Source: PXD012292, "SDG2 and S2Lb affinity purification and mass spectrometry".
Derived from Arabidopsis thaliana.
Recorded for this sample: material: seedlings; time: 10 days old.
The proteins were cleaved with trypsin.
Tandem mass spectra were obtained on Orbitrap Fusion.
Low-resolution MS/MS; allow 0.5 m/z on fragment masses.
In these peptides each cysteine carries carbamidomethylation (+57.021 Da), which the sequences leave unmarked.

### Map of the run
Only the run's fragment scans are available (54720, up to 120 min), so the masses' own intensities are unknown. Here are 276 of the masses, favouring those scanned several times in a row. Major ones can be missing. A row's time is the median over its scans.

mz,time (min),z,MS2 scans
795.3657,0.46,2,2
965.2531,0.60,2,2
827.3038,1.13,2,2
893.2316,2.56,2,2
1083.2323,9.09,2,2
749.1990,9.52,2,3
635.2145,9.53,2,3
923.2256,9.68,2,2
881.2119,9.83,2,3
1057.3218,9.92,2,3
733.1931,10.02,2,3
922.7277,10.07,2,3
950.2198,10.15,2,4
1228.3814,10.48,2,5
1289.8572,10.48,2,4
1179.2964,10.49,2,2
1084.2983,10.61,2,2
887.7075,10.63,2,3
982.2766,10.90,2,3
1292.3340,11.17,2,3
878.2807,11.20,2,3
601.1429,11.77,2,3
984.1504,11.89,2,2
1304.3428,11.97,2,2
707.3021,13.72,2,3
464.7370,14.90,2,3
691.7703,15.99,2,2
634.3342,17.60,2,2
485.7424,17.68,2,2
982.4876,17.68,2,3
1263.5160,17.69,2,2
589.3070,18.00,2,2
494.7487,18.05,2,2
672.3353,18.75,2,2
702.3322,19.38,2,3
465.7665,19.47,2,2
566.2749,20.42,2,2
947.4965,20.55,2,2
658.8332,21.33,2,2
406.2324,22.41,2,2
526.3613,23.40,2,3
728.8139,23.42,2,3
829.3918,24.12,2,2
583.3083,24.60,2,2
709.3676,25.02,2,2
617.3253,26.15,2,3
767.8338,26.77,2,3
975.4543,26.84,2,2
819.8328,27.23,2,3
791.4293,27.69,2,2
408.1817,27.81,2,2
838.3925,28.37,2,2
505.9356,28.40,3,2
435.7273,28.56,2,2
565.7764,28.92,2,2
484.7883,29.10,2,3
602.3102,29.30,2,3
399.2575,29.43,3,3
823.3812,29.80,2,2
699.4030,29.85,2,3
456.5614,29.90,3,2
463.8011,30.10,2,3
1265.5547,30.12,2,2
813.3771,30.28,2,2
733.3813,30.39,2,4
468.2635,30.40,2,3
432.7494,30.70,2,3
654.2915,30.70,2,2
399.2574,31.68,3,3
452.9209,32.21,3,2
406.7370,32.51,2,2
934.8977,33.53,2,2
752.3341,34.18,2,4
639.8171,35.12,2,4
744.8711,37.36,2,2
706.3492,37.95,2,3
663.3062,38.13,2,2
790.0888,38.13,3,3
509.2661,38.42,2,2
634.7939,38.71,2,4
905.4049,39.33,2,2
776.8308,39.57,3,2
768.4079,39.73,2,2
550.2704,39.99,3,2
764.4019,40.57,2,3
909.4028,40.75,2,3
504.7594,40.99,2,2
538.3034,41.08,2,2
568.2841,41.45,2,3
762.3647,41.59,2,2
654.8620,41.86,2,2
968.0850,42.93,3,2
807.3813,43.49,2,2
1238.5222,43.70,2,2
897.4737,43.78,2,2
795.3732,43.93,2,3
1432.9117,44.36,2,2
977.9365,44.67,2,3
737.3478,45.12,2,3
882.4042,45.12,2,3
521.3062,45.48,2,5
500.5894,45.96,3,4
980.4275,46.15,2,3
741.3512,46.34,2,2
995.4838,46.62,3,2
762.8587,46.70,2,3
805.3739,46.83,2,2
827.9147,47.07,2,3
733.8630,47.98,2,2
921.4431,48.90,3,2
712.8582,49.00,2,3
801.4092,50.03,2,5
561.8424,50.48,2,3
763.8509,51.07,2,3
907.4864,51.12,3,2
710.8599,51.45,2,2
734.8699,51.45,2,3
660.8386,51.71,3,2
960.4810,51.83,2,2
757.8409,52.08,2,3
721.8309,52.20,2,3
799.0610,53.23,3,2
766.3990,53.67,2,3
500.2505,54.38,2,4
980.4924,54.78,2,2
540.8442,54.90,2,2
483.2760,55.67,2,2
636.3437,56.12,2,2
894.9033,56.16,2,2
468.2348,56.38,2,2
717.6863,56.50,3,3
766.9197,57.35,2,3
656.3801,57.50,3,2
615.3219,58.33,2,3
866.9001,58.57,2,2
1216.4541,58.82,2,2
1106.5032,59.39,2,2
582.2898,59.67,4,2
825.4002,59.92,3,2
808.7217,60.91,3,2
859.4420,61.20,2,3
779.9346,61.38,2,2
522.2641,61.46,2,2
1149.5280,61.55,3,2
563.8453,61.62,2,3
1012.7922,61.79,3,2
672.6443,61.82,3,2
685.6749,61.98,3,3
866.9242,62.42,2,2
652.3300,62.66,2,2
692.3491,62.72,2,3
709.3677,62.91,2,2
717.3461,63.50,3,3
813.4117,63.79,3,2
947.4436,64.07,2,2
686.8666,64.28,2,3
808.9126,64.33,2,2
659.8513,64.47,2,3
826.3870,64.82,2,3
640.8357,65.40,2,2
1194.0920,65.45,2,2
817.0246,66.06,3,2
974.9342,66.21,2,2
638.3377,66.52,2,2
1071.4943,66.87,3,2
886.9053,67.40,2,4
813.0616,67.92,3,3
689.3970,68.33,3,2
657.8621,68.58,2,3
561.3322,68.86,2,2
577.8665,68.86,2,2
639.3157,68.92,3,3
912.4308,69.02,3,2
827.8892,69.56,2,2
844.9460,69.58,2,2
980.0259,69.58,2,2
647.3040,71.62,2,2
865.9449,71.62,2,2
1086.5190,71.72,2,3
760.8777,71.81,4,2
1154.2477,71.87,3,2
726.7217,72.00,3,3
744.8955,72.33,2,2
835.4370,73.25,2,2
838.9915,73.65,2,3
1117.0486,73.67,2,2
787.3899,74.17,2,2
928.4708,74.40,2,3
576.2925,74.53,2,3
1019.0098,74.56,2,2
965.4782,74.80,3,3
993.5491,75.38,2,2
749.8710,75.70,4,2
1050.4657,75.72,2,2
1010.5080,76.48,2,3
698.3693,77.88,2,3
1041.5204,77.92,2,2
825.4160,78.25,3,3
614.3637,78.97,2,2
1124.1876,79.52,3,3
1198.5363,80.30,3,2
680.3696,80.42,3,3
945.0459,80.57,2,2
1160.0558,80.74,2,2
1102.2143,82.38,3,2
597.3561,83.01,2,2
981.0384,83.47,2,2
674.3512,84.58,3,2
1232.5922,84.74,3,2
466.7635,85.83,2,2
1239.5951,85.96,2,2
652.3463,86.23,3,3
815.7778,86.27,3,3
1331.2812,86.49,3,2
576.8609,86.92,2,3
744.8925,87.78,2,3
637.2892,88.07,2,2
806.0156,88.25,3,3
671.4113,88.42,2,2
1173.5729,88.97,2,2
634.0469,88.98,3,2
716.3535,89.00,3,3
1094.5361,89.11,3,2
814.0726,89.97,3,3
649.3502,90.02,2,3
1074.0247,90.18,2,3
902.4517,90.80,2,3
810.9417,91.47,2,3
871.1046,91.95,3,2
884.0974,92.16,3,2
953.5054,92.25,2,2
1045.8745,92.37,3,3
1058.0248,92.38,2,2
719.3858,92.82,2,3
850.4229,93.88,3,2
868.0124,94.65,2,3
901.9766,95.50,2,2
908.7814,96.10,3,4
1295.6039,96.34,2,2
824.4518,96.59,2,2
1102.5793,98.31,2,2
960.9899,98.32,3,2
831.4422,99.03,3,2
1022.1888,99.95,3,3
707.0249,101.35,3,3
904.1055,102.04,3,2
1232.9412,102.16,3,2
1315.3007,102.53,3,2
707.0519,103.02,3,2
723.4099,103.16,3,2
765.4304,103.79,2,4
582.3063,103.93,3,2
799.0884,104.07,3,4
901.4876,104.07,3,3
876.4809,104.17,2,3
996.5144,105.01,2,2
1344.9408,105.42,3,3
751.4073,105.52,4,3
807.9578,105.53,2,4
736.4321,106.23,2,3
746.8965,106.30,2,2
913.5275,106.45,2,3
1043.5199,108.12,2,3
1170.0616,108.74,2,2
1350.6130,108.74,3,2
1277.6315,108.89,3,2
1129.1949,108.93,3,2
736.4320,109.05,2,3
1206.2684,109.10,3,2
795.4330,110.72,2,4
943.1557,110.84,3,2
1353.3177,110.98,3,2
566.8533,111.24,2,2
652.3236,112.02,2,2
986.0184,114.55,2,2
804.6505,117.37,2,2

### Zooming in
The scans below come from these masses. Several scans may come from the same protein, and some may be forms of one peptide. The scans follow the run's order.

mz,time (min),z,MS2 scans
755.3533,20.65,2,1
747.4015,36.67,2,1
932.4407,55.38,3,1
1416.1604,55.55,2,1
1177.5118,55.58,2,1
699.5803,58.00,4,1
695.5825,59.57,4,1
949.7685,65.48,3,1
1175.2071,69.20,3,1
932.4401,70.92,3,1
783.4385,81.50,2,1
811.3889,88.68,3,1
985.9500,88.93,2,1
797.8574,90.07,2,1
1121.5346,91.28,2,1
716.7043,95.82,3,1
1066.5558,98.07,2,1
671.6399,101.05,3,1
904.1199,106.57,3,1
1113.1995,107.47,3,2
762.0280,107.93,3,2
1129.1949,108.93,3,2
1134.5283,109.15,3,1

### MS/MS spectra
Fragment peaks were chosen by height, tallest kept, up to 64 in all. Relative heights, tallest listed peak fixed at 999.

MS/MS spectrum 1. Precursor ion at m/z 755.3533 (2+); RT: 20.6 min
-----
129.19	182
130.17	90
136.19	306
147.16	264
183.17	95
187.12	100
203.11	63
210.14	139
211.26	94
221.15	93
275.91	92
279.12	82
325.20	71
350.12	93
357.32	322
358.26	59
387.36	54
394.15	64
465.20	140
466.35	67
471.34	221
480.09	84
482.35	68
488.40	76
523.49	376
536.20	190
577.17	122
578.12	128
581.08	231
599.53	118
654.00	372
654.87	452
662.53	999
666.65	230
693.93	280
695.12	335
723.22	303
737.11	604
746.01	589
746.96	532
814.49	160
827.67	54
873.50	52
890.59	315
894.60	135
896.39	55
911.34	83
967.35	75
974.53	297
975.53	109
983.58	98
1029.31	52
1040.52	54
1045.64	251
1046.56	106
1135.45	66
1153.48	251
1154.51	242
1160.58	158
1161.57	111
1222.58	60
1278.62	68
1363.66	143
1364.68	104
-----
Plausible peptides:
#1 ADYDACNTKNPIK [99%]
Protein: Early nodulin-like protein 2 (ENODL2, Q9T076)
Fragment matches:
| m/z | ion |
|---|---|
| 129.19 | y1-H2O |
| 136.19 | immonium Y |
| 147.16 | y1 |
| 187.12 | b2 |
| 350.12 | b3 |
| 357.32 | y3 |
| 358.26 | y3 iso1 |
| 465.20 | b4 |
| 471.34 | y4 |
| 523.49 | y9++ |
| 536.20 | b5 |
| 581.08 | y10++ |
| 599.53 | y5 |
| 662.53 | y11++ |
| 746.01 | prec-H2O++ |
| 814.49 | y7 |
| 911.34 | b8 |
| 974.53 | y8 |
| 975.53 | y8 iso1 |
| 1045.64 | y9 |
| 1046.56 | y9 iso1 |
| 1135.45 | b10-H2O |
| 1153.48 | b10 |
| 1160.58 | y10 |
| 1161.57 | y10 iso1 |
| 1222.58 | a11 |
| 1363.66 | b12 |
| 1364.68 | b12 iso1 |

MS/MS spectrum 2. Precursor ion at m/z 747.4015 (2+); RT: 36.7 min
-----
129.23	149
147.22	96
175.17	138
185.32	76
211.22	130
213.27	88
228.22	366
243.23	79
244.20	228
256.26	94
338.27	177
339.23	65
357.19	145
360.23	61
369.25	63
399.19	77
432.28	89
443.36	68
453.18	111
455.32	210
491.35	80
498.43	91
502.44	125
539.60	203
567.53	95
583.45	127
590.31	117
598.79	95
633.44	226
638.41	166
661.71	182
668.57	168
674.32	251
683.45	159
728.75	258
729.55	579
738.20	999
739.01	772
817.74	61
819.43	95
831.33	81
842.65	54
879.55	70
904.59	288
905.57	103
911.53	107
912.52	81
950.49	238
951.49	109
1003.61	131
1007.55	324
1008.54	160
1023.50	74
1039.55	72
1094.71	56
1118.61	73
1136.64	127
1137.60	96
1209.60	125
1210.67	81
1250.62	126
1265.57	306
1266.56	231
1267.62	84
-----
Plausible peptides:
#1 FPDMVHALKPNPK [99%]
Protein: Catalase-2 (CAT2, P25819) (or a close relative)
Fragment matches:
| m/z | ion |
|---|---|
| 129.23 | y1-H2O |
| 147.22 | y1 |
| 244.20 | y2 |
| 360.23 | b3 |
| 455.32 | y4 |
| 491.35 | b4 |
| 502.44 | y9++ |
| 583.45 | y5 |
| 590.31 | b5 |
| 738.20 | prec-H2O++ |
| 904.59 | y8 |
| 905.57 | y8 iso1 |
| 911.53 | b8 |
| 1003.61 | y9 |
| 1039.55 | b9 |
| 1118.61 | b10-H2O |
| 1136.64 | b10 |
| 1137.60 | b10 iso1 |
| 1250.62 | b11 |

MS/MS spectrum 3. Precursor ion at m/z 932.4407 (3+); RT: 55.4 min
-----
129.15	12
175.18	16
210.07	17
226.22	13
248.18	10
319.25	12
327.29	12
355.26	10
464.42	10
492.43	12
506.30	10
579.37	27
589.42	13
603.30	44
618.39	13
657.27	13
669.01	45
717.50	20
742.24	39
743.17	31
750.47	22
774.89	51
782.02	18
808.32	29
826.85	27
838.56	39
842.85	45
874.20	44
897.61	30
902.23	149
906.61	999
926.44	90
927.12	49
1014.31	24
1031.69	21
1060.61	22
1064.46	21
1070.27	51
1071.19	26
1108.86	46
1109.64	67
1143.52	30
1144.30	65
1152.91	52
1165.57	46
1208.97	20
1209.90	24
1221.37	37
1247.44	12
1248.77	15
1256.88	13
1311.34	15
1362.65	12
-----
Plausible peptides:
#1 IGIAHSPAW(ox)FEAHDLADSQDGASIDR [30%]
#2 IGIAHSPAWFEAH(ox)DLADSQDGASIDR [5%]
#3 anything else [65%]
Protein: Beta-glucosidase 23 (BGLU23, Q9SR37), if the peptide is right
Fragment matches, taking the likeliest candidate:
| m/z | ion |
|---|---|
| 579.37 | b6 |
| 717.50 | b13++ |
| 750.47 | y14++ |
| 774.89 | b14++ |
| 926.44 | prec-H2O+++ |
| 1060.61 | y19++ |
| 1143.52 | y21-H2O++ |
| 1221.37 | y22++ |
| 1362.65 | y13 |

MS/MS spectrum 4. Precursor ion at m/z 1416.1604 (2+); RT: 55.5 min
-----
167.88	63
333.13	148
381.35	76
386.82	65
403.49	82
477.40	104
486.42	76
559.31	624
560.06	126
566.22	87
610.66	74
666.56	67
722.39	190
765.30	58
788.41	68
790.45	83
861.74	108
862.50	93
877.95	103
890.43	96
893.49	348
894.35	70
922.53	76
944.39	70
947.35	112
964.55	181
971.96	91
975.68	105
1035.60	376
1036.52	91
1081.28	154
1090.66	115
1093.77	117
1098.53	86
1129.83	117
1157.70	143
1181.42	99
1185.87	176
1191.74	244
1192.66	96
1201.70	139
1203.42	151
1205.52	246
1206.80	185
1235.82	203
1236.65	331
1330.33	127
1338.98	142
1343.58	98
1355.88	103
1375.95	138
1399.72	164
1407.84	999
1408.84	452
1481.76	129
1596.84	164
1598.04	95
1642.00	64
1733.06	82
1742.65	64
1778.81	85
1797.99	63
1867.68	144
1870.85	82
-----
Plausible peptides:
#1 VGGTNHSHATQDLYDSIAAGNYPEWK [99%]
Protein: Catalase-2 (CAT2, P25819)
Fragment matches:
| m/z | ion |
|---|---|
| 333.13 | y2 |
| 559.31 | y4 |
| 566.22 | b6 |
| 722.39 | y5 |
| 790.45 | b8 |
| 893.49 | y7 |
| 894.35 | y7 iso1 |
| 944.39 | b10-H2O |
| 947.35 | y8-NH3 |
| 964.55 | y8 |
| 1035.60 | y9 |
| 1036.52 | y9 iso1 |
| 1081.28 | y19-H2O++ |
| 1090.66 | b11 |
| 1185.87 | b23++ |
| 1205.52 | b12 |
| 1235.82 | y11 |
| 1481.76 | b14 |
| 1596.84 | b15 |
| 1598.04 | b15 iso1 |
| 1778.81 | b17-H2O |

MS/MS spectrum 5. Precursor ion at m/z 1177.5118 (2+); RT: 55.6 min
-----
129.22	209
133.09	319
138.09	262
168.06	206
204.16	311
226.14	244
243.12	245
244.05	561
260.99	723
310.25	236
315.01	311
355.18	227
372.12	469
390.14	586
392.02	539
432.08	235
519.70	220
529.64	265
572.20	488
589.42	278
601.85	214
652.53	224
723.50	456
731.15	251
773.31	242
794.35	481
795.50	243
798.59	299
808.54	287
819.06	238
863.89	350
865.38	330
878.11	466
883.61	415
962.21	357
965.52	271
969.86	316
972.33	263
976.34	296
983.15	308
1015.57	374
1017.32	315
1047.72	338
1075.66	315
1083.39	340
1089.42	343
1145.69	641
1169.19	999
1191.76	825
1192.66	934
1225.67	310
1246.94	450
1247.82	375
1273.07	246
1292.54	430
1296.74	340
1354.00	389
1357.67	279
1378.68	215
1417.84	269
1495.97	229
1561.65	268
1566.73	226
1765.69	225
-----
Plausible peptides:
#1 FDELM(ox)AAANEEKEAAEAQEQN [99%]
Protein: Alba DNA/RNA-binding protein (IRP5, Q9LP53)
Fragment matches:
| m/z | ion |
|---|---|
| 133.09 | y1 |
| 243.12 | y2-H2O |
| 260.99 | y2 |
| 390.14 | y3 |
| 392.02 | b3 |
| 589.42 | y5 |
| 652.53 | b5 |
| 723.50 | b6 |
| 794.35 | b7 |
| 795.50 | b7 iso1 |
| 819.06 | b15++ |
| 865.38 | b8 |
| 883.61 | b16++ |
| 972.33 | y9-NH3 |
| 983.15 | b18++ |
| 1047.72 | b19++ |
| 1357.67 | y12-H2O |
| 1765.69 | b16 |

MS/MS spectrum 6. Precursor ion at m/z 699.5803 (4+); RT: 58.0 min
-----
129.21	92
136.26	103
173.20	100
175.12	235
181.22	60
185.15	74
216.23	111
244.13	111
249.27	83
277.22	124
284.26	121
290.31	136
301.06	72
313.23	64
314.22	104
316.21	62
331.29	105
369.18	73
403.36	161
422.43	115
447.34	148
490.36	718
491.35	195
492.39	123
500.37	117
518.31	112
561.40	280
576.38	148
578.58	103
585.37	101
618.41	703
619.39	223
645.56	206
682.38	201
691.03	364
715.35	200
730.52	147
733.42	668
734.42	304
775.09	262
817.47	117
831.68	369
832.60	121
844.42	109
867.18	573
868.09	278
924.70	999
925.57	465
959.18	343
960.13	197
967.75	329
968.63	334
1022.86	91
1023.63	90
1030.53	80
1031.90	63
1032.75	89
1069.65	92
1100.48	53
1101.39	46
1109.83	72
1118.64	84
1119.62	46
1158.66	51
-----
Plausible peptides: no reliable match

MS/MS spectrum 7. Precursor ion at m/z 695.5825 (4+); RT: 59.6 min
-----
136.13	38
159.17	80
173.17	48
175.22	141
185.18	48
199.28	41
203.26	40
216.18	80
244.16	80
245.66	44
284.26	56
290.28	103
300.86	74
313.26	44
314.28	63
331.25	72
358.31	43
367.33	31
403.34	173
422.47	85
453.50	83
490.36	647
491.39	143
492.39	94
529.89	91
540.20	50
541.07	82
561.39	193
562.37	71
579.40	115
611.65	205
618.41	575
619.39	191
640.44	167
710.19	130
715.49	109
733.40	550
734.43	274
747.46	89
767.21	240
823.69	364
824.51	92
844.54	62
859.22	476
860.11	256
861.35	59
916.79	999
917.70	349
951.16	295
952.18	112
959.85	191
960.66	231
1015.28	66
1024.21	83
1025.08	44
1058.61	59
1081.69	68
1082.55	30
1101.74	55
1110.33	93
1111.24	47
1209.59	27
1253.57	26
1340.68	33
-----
Plausible peptides:
#1 IGIAHSPAWFEAHDLADSQDGASIDR [99%]
Protein: Beta-glucosidase 23 (BGLU23, Q9SR37)
Fragment matches:
| m/z | ion |
|---|---|
| 159.17 | immonium W |
| 175.22 | y1 |
| 245.66 | y4++ |
| 284.26 | b3 |
| 290.28 | y2 |
| 367.33 | y7++ |
| 403.34 | y3 |
| 490.36 | y4 |
| 491.39 | y4 iso1 |
| 541.07 | b10++ |
| 561.39 | y5 |
| 562.37 | y5 iso1 |
| 579.40 | b6 |
| 611.65 | b17+++ |
| 618.41 | y6 |
| 619.39 | y6 iso1 |
| 640.44 | b18+++ |
| 715.49 | y7-H2O or b20-H2O+++ |
| 733.40 | y7 |
| 734.43 | y7 iso1 |
| 747.46 | b8 |
| 767.21 | b14++ |
| 823.69 | b15++ |
| 844.54 | y8-NH3 |
| 859.22 | b16++ |
| 916.79 | b17++ |
| 951.16 | b18-H2O++ |
| 959.85 | b18++ |
| 1024.21 | b19++ |
| 1081.69 | b20++ |
| 1110.33 | b21++ |
| 1209.59 | b11 |

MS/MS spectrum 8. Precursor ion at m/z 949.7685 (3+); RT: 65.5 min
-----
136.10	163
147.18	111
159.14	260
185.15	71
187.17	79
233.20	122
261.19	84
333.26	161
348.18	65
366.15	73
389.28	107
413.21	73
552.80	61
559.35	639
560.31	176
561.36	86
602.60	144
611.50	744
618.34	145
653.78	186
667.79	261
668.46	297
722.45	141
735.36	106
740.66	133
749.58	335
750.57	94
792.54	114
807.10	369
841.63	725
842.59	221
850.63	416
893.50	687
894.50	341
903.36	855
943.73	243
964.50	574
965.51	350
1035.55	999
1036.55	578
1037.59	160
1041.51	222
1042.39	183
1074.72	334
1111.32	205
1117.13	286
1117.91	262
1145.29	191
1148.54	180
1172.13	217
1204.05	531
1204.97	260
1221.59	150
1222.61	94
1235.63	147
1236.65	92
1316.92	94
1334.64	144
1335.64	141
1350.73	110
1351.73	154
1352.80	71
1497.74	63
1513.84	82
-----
Plausible peptides:
#1 VGGTNHSH(ox)ATQDLYDSIAAGNYPEWK [45%]
#2 VGGTNH(ox)SHATQDLYDSIAAGNYPEWK [25%]
#3 anything else [30%]
Protein: Catalase-2 (CAT2, P25819), if the peptide is right
Fragment matches, taking the likeliest candidate:
| m/z | ion |
|---|---|
| 136.10 | immonium Y |
| 147.18 | y1 |
| 159.14 | immonium W |
| 333.26 | y2 |
| 559.35 | y4 |
| 560.31 | y4 iso1 |
| 611.50 | b12++ |
| 618.34 | y11++ |
| 667.79 | b13++ |
| 722.45 | y5 |
| 740.66 | b14-H2O++ |
| 749.58 | b14++ |
| 807.10 | b15++ |
| 841.63 | b16-H2O++ |
| 850.63 | b16++ |
| 893.50 | y7 |
| 894.50 | y7 iso1 |
| 964.50 | y8 |
| 965.51 | y8 iso1 |
| 1035.55 | y9 |
| 1036.55 | y9 iso1 |
| 1145.29 | b22++ |
| 1148.54 | y10 |
| 1221.59 | b12 |
| 1222.61 | b12 iso1 |
| 1235.63 | y11 |
| 1236.65 | y11 iso1 |
| 1334.64 | b13 |
| 1335.64 | b13 iso1 |
| 1350.73 | y12 |
| 1497.74 | b14 |
| 1513.84 | y13 |

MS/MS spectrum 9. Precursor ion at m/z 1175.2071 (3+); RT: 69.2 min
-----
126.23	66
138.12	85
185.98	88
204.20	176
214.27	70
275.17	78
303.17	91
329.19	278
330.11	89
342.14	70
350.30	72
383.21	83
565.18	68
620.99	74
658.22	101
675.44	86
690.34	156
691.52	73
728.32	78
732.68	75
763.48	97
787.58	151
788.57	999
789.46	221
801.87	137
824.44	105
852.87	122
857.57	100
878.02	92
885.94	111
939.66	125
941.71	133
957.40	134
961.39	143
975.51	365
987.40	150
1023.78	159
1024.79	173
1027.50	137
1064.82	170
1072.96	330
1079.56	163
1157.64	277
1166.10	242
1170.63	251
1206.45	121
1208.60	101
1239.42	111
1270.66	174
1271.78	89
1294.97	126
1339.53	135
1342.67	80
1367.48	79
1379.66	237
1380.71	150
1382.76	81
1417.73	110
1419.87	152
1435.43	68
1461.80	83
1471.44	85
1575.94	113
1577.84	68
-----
Plausible peptides:
#1 YRPASSYNSPFFTTNSGAPVWNN(deam)NSSM(ox)TVGPR [50%]
#2 YRPASSYNSPFFTTNSGAPVWNNN(deam)SSM(ox)TVGPR [35%]
#3 anything else [15%]
Protein: Catalase-2 (CAT2, P25819)
Fragment matches, taking the likeliest candidate:
| m/z | ion |
|---|---|
| 303.17 | b2-NH3 |
| 329.19 | y3 |
| 690.34 | y12++ |
| 763.48 | y7 |
| 788.57 | y14++ |
| 852.87 | y16++ |
| 939.66 | b17++ or b8 |
| 1023.78 | b19++ |
| 1072.96 | b20++ |
| 1079.56 | y10 |
| 1166.10 | b21++ |
| 1270.66 | b11 |
| 1271.78 | b11 iso1 |
| 1379.66 | y12 |
| 1380.71 | y12 iso1 |
| 1417.73 | b12 |
| 1575.94 | y14 |

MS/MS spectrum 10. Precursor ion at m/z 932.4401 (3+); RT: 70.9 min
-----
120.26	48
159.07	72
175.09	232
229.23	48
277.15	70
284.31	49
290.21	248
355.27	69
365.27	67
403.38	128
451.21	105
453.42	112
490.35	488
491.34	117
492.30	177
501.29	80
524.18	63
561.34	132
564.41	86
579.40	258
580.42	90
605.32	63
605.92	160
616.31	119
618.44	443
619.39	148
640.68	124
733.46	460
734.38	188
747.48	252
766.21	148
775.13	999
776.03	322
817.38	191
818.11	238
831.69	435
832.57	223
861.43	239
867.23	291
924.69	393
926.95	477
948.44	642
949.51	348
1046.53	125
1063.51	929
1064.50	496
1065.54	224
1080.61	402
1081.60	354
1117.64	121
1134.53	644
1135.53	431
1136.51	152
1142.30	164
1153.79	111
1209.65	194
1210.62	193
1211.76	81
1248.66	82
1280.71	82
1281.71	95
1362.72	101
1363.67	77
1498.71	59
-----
Against scan 7, the neutral mass is about 16.00 Da heavier. The peaks in common include scan 7's b11, y1, y2, y3, y4, y5, y6 and y7. Shifted by that mass, divided by the ion's charge: scan 7's b14++ to 775.13, b15++ to 831.69, b16++ to 867.23, b17++ to 924.69.
Plausible peptides:
#1 IGIAHSPAWFEAH(ox)DLADSQDGASIDR [80%]
#2 IGIAHSPAW(ox)FEAHDLADSQDGASIDR [5%]
Protein: Beta-glucosidase 23 (BGLU23, Q9SR37)
Fragment matches, taking the likeliest candidate:
| m/z | ion |
|---|---|
| 120.26 | immonium F |
| 159.07 | immonium W |
| 175.09 | y1 |
| 284.31 | b3 |
| 290.21 | y2 |
| 355.27 | b4 |
| 365.27 | b8-H2O++ |
| 403.38 | y3 |
| 490.35 | y4 |
| 491.34 | y4 iso1 |
| 492.30 | b5 |
| 561.34 | y5 |
| 579.40 | b6 |
| 580.42 | b6 iso1 |
| 605.32 | b11++ |
| 618.44 | y6 |
| 619.39 | y6 iso1 |
| 733.46 | y7 |
| 734.38 | y7 iso1 |
| 747.48 | b8 |
| 766.21 | b14-H2O++ |
| 775.13 | b14++ |
| 831.69 | b15++ |
| 861.43 | y8 |
| 867.23 | b16++ |
| 924.69 | b17++ |
| 948.44 | y9 |
| 949.51 | y9 iso1 |
| 1046.53 | y10-NH3 |
| 1063.51 | y10 |
| 1064.50 | y10 iso1 |
| 1080.61 | b10 |
| 1134.53 | y11 |
| 1135.53 | y11 iso1 |
| 1153.79 | b22++ |
| 1209.65 | b11 |
| 1280.71 | b12 |
| 1362.72 | y13 |
| 1363.67 | y13 iso1 |
| 1498.71 | y14-NH3 |

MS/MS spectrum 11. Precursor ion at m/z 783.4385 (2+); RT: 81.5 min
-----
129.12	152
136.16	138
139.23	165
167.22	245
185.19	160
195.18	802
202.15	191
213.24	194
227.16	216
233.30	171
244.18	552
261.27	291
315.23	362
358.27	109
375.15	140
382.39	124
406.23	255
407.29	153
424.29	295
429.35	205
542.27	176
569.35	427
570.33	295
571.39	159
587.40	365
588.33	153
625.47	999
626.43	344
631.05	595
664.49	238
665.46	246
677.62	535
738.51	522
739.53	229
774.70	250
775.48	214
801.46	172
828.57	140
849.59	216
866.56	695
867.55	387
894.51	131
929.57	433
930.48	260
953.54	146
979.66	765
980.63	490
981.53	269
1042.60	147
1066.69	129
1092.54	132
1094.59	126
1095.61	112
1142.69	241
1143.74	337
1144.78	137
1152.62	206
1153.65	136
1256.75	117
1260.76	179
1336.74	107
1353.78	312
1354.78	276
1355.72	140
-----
Plausible peptides:
#1 (ac)-LGPNYLQLPVNAPK [50%]
#2 anything else [50%]
Protein: Catalase-2 (CAT2, P25819) (or a close relative), if the peptide is right
Fragment matches:
| m/z | ion |
|---|---|
| 129.12 | y1-H2O |
| 136.16 | immonium Y |
| 185.19 | a2 |
| 195.18 | b2-H2O |
| 213.24 | b2 |
| 227.16 | y2-NH3 |
| 244.18 | y2 |
| 315.23 | y3 |
| 406.23 | b4-H2O |
| 424.29 | b4 |
| 429.35 | y4 |
| 569.35 | b5-H2O |
| 587.40 | b5 |
| 588.33 | b5 iso1 |
| 625.47 | y6 |
| 626.43 | y6 iso1 |
| 677.62 | y12++ |
| 738.51 | y7 |
| 739.53 | y7 iso1 |
| 774.70 | prec-H2O++ |
| 828.57 | b7 |
| 866.56 | y8 |
| 867.55 | y8 iso1 |
| 979.66 | y9 |
| 980.63 | y9 iso1 |
| 1142.69 | y10 |
| 1256.75 | y11 |
| 1336.74 | y12-NH3 |
| 1353.78 | y12 |
| 1354.78 | y12 iso1 |

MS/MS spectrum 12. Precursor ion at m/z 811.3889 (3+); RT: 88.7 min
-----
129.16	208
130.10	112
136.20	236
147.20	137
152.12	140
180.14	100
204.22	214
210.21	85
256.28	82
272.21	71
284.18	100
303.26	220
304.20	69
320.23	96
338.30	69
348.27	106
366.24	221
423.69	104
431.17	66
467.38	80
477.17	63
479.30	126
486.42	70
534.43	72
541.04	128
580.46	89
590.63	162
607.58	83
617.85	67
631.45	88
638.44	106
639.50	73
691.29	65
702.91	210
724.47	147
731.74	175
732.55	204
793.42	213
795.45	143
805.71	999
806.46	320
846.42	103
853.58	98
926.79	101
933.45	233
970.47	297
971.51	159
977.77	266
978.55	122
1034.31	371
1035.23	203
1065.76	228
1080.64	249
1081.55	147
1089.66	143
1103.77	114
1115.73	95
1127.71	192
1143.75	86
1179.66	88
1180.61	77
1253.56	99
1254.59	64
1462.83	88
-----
Plausible peptides:
#1 (ac)-HWITFNEPWVFSHAGYDVGK [85%]
#2 anything else [15%]
Protein: Beta-glucosidase 23 (BGLU23, Q9SR37)
Fragment matches:
| m/z | ion |
|---|---|
| 129.16 | y1-H2O |
| 136.20 | immonium Y |
| 147.20 | y1 |
| 152.12 | a1 or y3++ |
| 180.14 | b1 |
| 204.22 | y2 |
| 303.26 | y3 |
| 338.30 | a2 |
| 348.27 | b2-H2O |
| 366.24 | b2 |
| 467.38 | y9++ |
| 479.30 | b3 |
| 534.43 | b8++ |
| 541.04 | y10++ |
| 580.46 | b4 |
| 590.63 | y11++ |
| 638.44 | y6 |
| 691.29 | y7-H2O |
| 805.71 | prec-H2O+++ |
| 846.42 | y8 |
| 853.58 | y15++ or b13-H2O++ |
| 926.79 | b15++ or y16++ |
| 933.45 | y9 |
| 970.47 | b7 |
| 971.51 | b7 iso1 |
| 977.77 | y17++ |
| 1034.31 | y18++ |
| 1065.76 | b17++ |
| 1080.64 | y10 |
| 1081.55 | y10 iso1 |
| 1143.75 | b19++ |
| 1179.66 | y11 |
| 1180.61 | y11 iso1 |
| 1253.56 | b9 |
| 1254.59 | b9 iso1 |
| 1462.83 | y13 |

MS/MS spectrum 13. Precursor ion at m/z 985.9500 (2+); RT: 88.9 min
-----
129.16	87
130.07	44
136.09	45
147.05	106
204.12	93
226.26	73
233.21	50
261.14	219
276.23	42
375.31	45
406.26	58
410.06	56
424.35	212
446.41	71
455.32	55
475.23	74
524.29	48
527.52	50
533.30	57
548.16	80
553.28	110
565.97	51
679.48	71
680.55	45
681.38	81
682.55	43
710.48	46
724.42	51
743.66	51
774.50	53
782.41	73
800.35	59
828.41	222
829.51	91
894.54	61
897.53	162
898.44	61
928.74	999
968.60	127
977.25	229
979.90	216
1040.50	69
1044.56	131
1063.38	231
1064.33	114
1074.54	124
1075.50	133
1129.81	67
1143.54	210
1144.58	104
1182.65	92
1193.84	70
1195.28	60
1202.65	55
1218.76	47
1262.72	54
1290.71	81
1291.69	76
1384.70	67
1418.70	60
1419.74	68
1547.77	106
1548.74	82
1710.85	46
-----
Plausible peptides:
#1 DFREYADFVFQEYGGK [99%]
Protein: Beta-glucosidase 23 (BGLU23, Q9SR37)
Fragment matches:
| m/z | ion |
|---|---|
| 129.16 | y1-H2O |
| 136.09 | immonium Y |
| 147.05 | y1 |
| 204.12 | y2 |
| 261.14 | y3 |
| 406.26 | y4-H2O |
| 424.35 | y4 |
| 455.32 | y8-H2O++ |
| 548.16 | b4 |
| 553.28 | y5 |
| 681.38 | y6 |
| 682.55 | y6 iso1 |
| 774.50 | b12++ |
| 782.41 | b6 |
| 828.41 | y7 |
| 829.51 | y7 iso1 |
| 897.53 | b7 |
| 898.44 | b7 iso1 |
| 928.74 | y15++ |
| 977.25 | prec-H2O++ |
| 1044.56 | b8 |
| 1074.54 | y9 |
| 1143.54 | b9 |
| 1144.58 | b9 iso1 |
| 1290.71 | b10 |
| 1291.69 | b10 iso1 |
| 1418.70 | b11 |
| 1547.77 | b12 |
| 1548.74 | b12 iso1 |
| 1710.85 | b13 |

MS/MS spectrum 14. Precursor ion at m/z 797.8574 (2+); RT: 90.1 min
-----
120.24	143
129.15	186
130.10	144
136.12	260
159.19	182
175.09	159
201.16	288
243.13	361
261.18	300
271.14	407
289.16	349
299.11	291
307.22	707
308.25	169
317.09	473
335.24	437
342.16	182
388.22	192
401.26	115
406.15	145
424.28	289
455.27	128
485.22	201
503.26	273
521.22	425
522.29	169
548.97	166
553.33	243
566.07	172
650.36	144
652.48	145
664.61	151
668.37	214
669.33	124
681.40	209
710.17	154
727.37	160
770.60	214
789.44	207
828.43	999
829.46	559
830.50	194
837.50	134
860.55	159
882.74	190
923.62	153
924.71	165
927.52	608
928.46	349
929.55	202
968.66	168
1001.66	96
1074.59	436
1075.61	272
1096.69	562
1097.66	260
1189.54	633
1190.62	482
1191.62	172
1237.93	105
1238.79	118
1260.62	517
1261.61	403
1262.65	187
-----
Relative to scan 13, the neutral mass is about 376.19 Da lighter. Recurring here: that scan's y3, y4, y5, y6, y7 and y9. Moved by the same mass: scan 13's b6 to 406.15 (b3 here), b7 to 521.22 (b4 here), b8 to 668.37 (b5 here).
Plausible peptides:
#1 (ac)-EYADFVFQEYGGK [75%]
#2 anything else [25%]
Protein: Beta-glucosidase 23 (BGLU23, Q9SR37), if the peptide is right
Fragment matches:
| m/z | ion |
|---|---|
| 120.24 | immonium F |
| 129.15 | y1-H2O |
| 136.12 | immonium Y |
| 243.13 | y3-H2O |
| 261.18 | y3 |
| 307.22 | a2 |
| 317.09 | b2-H2O |
| 335.24 | b2 |
| 388.22 | b3-H2O |
| 406.15 | b3 |
| 424.28 | y4 |
| 503.26 | b4-H2O |
| 521.22 | b4 |
| 522.29 | b4 iso1 |
| 553.33 | y5 |
| 650.36 | b5-H2O |
| 668.37 | b5 |
| 681.40 | y6 |
| 828.43 | y7 |
| 829.46 | y7 iso1 |
| 927.52 | y8 |
| 928.46 | y8 iso1 |
| 1074.59 | y9 |
| 1075.61 | y9 iso1 |
| 1189.54 | y10 |
| 1190.62 | y10 iso1 |
| 1260.62 | y11 |
| 1261.61 | y11 iso1 |

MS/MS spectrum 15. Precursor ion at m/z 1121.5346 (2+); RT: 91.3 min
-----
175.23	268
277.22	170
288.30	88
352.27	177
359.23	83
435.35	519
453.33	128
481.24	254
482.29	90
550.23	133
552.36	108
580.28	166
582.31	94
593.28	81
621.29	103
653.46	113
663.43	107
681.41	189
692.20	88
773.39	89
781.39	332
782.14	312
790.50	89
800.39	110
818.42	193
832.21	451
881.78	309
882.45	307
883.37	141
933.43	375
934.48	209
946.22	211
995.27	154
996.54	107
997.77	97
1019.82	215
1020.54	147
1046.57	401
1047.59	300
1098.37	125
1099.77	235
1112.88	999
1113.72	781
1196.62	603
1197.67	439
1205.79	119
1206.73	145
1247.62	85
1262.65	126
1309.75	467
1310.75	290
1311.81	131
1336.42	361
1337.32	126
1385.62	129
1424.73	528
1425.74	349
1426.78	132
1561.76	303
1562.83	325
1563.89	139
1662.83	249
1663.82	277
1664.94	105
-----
Plausible peptides:
#1 GFFEVTHDISNLTCADFLR [99%]
Protein: Catalase-2 (CAT2, P25819) (or a close relative)
Fragment matches:
| m/z | ion |
|---|---|
| 175.23 | y1 |
| 288.30 | y2 |
| 352.27 | b3 |
| 435.35 | y3 |
| 453.33 | a4 |
| 481.24 | b4 |
| 482.29 | b4 iso1 |
| 550.23 | y4 |
| 552.36 | a5 |
| 580.28 | b5 |
| 621.29 | y5 |
| 653.46 | a6 |
| 663.43 | b6-H2O |
| 681.41 | b6 |
| 781.39 | y6 |
| 790.50 | a7 |
| 800.39 | b7-H2O |
| 818.42 | b7 |
| 832.21 | y14++ |
| 881.78 | y15++ |
| 882.45 | y7 |
| 883.37 | y7 iso1 |
| 933.43 | b8 |
| 934.48 | b8 iso1 |
| 946.22 | y16++ |
| 1019.82 | y17++ |
| 1046.57 | b9 |
| 1047.59 | b9 iso1 |
| 1112.88 | prec-H2O++ |
| 1196.62 | y10 |
| 1197.67 | y10 iso1 |
| 1247.62 | b11 |
| 1309.75 | y11 |
| 1310.75 | y11 iso1 |
| 1424.73 | y12 |
| 1425.74 | y12 iso1 |
| 1561.76 | y13 |
| 1562.83 | y13 iso1 |
| 1662.83 | y14 |
| 1663.82 | y14 iso1 |

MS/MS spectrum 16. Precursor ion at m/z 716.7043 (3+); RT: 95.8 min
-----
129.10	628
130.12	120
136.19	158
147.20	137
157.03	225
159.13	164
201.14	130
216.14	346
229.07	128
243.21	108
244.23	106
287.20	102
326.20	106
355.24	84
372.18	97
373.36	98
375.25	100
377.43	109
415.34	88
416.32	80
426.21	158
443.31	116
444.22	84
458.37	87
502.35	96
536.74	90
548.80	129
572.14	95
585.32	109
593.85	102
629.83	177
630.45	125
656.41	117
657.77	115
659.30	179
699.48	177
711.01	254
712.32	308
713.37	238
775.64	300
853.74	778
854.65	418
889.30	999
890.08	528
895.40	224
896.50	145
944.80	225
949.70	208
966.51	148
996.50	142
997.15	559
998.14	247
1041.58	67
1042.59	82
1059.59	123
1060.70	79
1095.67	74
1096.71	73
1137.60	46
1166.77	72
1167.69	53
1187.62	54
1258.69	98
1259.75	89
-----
Plausible peptides: no peptide assigned

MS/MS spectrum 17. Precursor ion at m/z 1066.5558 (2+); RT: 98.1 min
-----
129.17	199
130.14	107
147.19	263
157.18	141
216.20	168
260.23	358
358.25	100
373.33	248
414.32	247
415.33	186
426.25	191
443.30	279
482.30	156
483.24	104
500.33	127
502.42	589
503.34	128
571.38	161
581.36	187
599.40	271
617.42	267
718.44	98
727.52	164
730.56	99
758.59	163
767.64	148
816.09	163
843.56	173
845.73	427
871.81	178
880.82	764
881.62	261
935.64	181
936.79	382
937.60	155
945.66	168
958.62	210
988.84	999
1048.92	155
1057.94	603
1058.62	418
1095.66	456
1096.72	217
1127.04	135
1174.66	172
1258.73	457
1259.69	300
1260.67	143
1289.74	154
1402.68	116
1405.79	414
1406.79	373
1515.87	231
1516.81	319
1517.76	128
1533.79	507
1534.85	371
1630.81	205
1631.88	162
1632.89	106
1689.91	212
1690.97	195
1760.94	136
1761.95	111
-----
Plausible peptides:
#1 GVSQAGVQFYHDLIDELIK [99%]
Protein: Beta-glucosidase 23 (BGLU23, Q9SR37)
Fragment matches:
| m/z | ion |
|---|---|
| 129.17 | a2 or y1-H2O |
| 147.19 | y1 |
| 157.18 | b2 |
| 216.20 | a3 |
| 260.23 | y2 |
| 373.33 | y3 |
| 426.25 | b5-NH3 |
| 443.30 | b5 |
| 482.30 | b6-H2O |
| 500.33 | b6 |
| 502.42 | y4 |
| 503.34 | y4 iso1 |
| 571.38 | a7 |
| 581.36 | b7-H2O |
| 599.40 | b7 |
| 617.42 | y5 |
| 727.52 | b8 |
| 730.56 | y6 |
| 758.59 | b14++ or y12-H2O++ |
| 767.64 | y12++ |
| 816.09 | b15++ |
| 843.56 | y7 |
| 845.73 | y14++ |
| 880.82 | b16++ or y15++ |
| 958.62 | y8 |
| 988.84 | y17++ |
| 1057.94 | prec-H2O++ |
| 1095.66 | y9 |
| 1096.72 | y9 iso1 |
| 1174.66 | b11 |
| 1258.73 | y10 |
| 1259.69 | y10 iso1 |
| 1289.74 | b12 |
| 1402.68 | b13 |
| 1405.79 | y11 |
| 1406.79 | y11 iso1 |
| 1515.87 | b14 |
| 1516.81 | y12-NH3 |
| 1517.76 | y12-NH3 iso1 |
| 1533.79 | y12 |
| 1534.85 | y12 iso1 |
| 1630.81 | b15 |
| 1631.88 | b15 iso1 |
| 1632.89 | y13 |
| 1689.91 | y14 |
| 1690.97 | y14 iso1 |
| 1760.94 | y15 |
| 1761.95 | y15 iso1 |

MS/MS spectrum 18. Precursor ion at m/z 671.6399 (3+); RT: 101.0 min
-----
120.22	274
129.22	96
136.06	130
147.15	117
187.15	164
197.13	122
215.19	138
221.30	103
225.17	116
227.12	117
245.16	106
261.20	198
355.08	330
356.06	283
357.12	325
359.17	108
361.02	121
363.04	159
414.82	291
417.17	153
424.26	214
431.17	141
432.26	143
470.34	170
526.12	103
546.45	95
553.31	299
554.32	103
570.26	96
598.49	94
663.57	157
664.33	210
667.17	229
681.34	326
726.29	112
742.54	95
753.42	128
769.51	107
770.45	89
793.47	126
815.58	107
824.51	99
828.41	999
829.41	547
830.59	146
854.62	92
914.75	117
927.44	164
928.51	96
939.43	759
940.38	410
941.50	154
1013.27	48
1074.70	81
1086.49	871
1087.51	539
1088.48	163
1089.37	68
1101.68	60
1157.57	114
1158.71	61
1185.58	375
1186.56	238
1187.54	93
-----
Against scan 13, this peptide measures about 42.01 Da heavier. The peaks in common include scan 13's y1, y3, y4, y5, y6, y7 and y9. Moved by the same mass: that scan's b6 to 824.51, b7 to 939.43, b8 to 1086.49, b9 to 1185.58.
Plausible peptides:
#1 (ac)-DFREYADFVFQEYGGK [60%]
#2 anything else [40%]
Protein: Beta-glucosidase 23 (BGLU23, Q9SR37), if the peptide is right
Fragment matches:
| m/z | ion |
|---|---|
| 120.22 | immonium F |
| 136.06 | immonium Y |
| 147.15 | y1 |
| 187.15 | y2-NH3 |
| 261.20 | y3 |
| 414.82 | y7++ |
| 424.26 | y4 |
| 470.34 | b7++ |
| 553.31 | y5 |
| 554.32 | y5 iso1 |
| 664.33 | y6-NH3 |
| 667.17 | b10++ |
| 681.34 | y6 |
| 753.42 | b5 |
| 824.51 | b6 |
| 828.41 | y7 |
| 829.41 | y7 iso1 |
| 927.44 | y8 |
| 939.43 | b7 |
| 940.38 | b7 iso1 |
| 1074.70 | y9 |
| 1086.49 | b8 |
| 1087.51 | b8 iso1 |
| 1185.58 | b9 |
| 1186.56 | b9 iso1 |

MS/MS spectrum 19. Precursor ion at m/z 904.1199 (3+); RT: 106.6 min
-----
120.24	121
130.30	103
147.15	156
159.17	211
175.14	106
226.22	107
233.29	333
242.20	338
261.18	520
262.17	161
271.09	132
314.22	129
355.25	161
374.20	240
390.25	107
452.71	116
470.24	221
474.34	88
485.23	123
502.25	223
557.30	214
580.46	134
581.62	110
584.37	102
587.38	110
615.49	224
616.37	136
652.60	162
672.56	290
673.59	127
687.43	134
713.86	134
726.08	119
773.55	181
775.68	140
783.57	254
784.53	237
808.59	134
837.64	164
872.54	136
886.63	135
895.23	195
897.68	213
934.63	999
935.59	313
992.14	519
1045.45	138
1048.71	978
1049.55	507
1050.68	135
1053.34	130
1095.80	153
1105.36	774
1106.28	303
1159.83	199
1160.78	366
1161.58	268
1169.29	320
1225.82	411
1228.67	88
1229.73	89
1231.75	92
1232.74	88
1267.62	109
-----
Plausible peptides:
#1 LFIQIIDP(ox)ADEDKFDFDPLDVTK [70%]
#2 anything else [30%]
Protein: Catalase-2 (CAT2, P25819), if the peptide is right
Fragment matches:
| m/z | ion |
|---|---|
| 120.24 | immonium F |
| 147.15 | y1 |
| 233.29 | a2 |
| 261.18 | b2 |
| 374.20 | b3 |
| 474.34 | a4 |
| 485.23 | b4-NH3 |
| 502.25 | b4 |
| 557.30 | y5-H2O |
| 587.38 | a5 |
| 615.49 | b5 |
| 672.56 | y6 |
| 673.59 | y6 iso1 |
| 934.63 | y8 or y16++ |
| 992.14 | y17++ |
| 1048.71 | y18++ |
| 1105.36 | y19++ |
| 1169.29 | y20++ |
| 1225.82 | y21++ |

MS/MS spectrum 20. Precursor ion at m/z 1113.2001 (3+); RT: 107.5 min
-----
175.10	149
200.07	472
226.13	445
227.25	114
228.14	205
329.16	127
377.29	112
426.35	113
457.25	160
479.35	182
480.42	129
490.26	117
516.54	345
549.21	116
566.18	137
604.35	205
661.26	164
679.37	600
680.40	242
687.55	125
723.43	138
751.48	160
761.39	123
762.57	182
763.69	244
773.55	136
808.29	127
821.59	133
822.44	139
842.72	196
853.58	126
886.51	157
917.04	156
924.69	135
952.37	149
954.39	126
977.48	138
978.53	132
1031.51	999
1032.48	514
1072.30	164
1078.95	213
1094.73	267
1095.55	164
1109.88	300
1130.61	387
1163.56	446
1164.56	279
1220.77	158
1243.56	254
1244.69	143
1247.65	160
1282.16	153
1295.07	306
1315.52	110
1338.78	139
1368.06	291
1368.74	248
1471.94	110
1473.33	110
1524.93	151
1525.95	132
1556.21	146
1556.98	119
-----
Plausible peptides:
#1 NIDNFFAENEQLAFCPAIIVPGIHYSDDK [90%]
Protein: Catalase-2 (CAT2, P25819)
Fragment matches:
| m/z | ion |
|---|---|
| 200.07 | a2 |
| 228.14 | b2 |
| 377.29 | y3 |
| 457.25 | b4 |
| 516.54 | y9++ |
| 604.35 | b5 |
| 751.48 | b6 |
| 822.44 | b7 |
| 952.37 | y17++ |
| 1031.51 | y9 |
| 1032.48 | y9 iso1 |
| 1130.61 | y10 |
| 1243.56 | y11 |
| 1244.69 | y11 iso1 |
| 1338.78 | y12-H2O |
| 1368.06 | y24++ |
| 1524.93 | y14 |
| 1525.95 | y14 iso1 |
| 1556.21 | y27++ |

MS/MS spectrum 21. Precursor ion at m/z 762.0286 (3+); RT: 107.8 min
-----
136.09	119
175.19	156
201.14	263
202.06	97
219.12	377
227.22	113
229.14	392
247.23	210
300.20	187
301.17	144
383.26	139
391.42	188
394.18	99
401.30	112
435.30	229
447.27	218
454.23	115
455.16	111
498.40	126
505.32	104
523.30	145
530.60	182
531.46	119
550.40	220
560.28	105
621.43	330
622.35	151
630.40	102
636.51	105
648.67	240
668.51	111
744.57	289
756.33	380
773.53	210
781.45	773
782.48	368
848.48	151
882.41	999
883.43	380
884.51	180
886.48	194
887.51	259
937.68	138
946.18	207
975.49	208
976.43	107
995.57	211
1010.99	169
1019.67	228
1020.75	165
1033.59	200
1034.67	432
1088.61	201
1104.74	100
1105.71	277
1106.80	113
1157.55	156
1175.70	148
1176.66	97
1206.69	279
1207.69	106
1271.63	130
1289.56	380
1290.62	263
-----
Compared with scan 15, this peptide measures about 42.01 Da heavier. The peaks in common include that scan's y1, y3, y4, y5, y6, y7, y16++ and y17++. Moved by the same mass: scan 15's b3 to 394.18, b4 to 523.30, b8 to 975.49, b9 to 1088.61, b11 to 1289.56.
Plausible peptides:
#1 (ac)-GFFEVTHDISNLTCADFLR [70%]
#2 anything else [30%]
Protein: Catalase-2 (CAT2, P25819) (or a close relative), if the peptide is right
Fragment matches:
| m/z | ion |
|---|---|
| 175.19 | y1 |
| 219.12 | a2 |
| 229.14 | b2-H2O |
| 247.23 | b2 |
| 391.42 | y6++ |
| 394.18 | b3 |
| 435.30 | y3 |
| 498.40 | y8++ |
| 505.32 | b4-H2O |
| 523.30 | b4 |
| 550.40 | y4 |
| 621.43 | y5 |
| 636.51 | b11-H2O++ |
| 756.33 | prec-H2O+++ |
| 781.45 | y6 |
| 782.48 | y6 iso1 |
| 882.41 | y7 |
| 883.43 | y7 iso1 |
| 946.18 | y16++ |
| 975.49 | b8 |
| 976.43 | b8 iso1 |
| 995.57 | y8 |
| 1019.67 | y17++ |
| 1088.61 | b9 |
| 1157.55 | b10-H2O |
| 1175.70 | b10 |
| 1176.66 | b10 iso1 |
| 1271.63 | b11-H2O |
| 1289.56 | b11 |
| 1290.62 | b11 iso1 |

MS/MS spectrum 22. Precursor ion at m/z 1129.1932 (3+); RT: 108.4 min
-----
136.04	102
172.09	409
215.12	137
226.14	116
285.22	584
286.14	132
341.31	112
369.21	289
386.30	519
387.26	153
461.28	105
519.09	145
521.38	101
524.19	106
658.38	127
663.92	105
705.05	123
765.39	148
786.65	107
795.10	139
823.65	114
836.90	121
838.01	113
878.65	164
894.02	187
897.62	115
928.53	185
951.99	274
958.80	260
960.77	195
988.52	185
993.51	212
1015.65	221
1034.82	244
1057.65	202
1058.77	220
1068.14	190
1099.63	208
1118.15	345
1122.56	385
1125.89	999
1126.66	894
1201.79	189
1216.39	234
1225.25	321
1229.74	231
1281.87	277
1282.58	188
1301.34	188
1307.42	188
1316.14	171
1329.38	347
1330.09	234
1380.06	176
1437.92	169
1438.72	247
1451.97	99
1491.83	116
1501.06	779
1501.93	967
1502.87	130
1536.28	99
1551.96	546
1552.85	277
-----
Plausible peptides: unknown

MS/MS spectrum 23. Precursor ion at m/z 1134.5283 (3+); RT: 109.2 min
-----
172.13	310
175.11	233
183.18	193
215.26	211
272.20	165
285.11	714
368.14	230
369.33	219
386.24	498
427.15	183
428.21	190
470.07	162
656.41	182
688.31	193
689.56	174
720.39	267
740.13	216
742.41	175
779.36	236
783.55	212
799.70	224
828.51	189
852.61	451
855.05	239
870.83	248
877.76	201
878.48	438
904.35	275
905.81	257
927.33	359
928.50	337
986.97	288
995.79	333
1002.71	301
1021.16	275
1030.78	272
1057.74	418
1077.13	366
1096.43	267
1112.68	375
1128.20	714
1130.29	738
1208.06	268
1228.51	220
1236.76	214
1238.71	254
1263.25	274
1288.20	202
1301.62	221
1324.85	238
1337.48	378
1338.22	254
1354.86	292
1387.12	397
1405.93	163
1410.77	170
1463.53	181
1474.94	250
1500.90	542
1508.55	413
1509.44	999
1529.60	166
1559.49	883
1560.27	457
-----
Plausible peptides:
#1 NGITPFVTVFHW(diox)DTPQDLEDEYGGFLSER [35%]
#2 anything else [65%]
Protein: Beta-glucosidase 23 (BGLU23, Q9SR37), if the peptide is right
Fragment matches:
| m/z | ion |
|---|---|
| 172.13 | b2 |
| 175.11 | y1 |
| 285.11 | b3 |
| 368.14 | b4-H2O |
| 386.24 | b4 |
| 877.76 | y15++ |
| 1301.62 | y11 |
| 1337.48 | y22++ |
| 1387.12 | y23++ |
| 1508.55 | y25++ |
| 1529.60 | y13 |
| 1559.49 | y26++ |

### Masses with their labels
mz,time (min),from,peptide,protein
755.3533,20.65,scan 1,ADYDACNTKNPIK,ENODL2
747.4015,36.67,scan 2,FPDMVHALKPNPK,CAT2 (or a close relative)
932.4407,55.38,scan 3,IGIAHSPAW(ox)FEAHDLADSQDGASIDR (only a guess),"BGLU23, if the peptide is right"
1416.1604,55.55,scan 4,VGGTNHSHATQDLYDSIAAGNYPEWK,CAT2
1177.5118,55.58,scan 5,FDELM(ox)AAANEEKEAAEAQEQN,IRP5
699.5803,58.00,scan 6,unknown,-
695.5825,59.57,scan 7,IGIAHSPAWFEAHDLADSQDGASIDR,BGLU23
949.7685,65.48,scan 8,VGGTNHSH(ox)ATQDLYDSIAAGNYPEWK (only a guess),"CAT2, if the peptide is right"
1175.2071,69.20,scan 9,YRPASSYNSPFFTTNSGAPVWNN(deam)NSSM(ox)TVGPR (site uncertain),CAT2
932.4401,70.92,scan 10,IGIAHSPAWFEAH(ox)DLADSQDGASIDR (site uncertain),BGLU23
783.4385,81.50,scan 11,(ac)-LGPNYLQLPVNAPK (uncertain),"CAT2 (or a close relative), if the peptide is right"
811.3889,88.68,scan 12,(ac)-HWITFNEPWVFSHAGYDVGK,BGLU23
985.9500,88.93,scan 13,DFREYADFVFQEYGGK,BGLU23
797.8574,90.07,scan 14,(ac)-EYADFVFQEYGGK (uncertain),"BGLU23, if the peptide is right"
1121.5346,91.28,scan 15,GFFEVTHDISNLTCADFLR,CAT2 (or a close relative)
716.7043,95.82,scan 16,unknown,-
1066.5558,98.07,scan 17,GVSQAGVQFYHDLIDELIK,BGLU23
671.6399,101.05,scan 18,(ac)-DFREYADFVFQEYGGK (uncertain),"BGLU23, if the peptide is right"
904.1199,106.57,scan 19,LFIQIIDP(ox)ADEDKFDFDPLDVTK (uncertain),"CAT2, if the peptide is right"
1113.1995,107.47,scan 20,NIDNFFAENEQLAFCPAIIVPGIHYSDDK,CAT2
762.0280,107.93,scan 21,(ac)-GFFEVTHDISNLTCADFLR (uncertain),"CAT2 (or a close relative), if the peptide is right"
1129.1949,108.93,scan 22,unknown,-
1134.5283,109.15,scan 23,NGITPFVTVFHW(diox)DTPQDLEDEYGGFLSER (only a guess),"BGLU23, if the peptide is right"

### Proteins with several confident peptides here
- Scans 2, 4, 9, 15 and 20: 5 peptides of Catalase-2 (CAT2, P25819). These scans cover residues 6-37, 73-91, 151-163, 243-268 and 311-339 of its 492 residues. 2 of the peptides could also come from a close relative. Scans 8, 11, 19 and 21 may belong here too.
- Scans 7, 10, 12, 13 and 17: 4 peptides of Beta-glucosidase 23 (BGLU23, Q9SR37). These scans cover residues 128-146, 179-194, 197-216 and 268-293 of its 524 residues. Scans 3, 14, 18 and 23 may belong here too.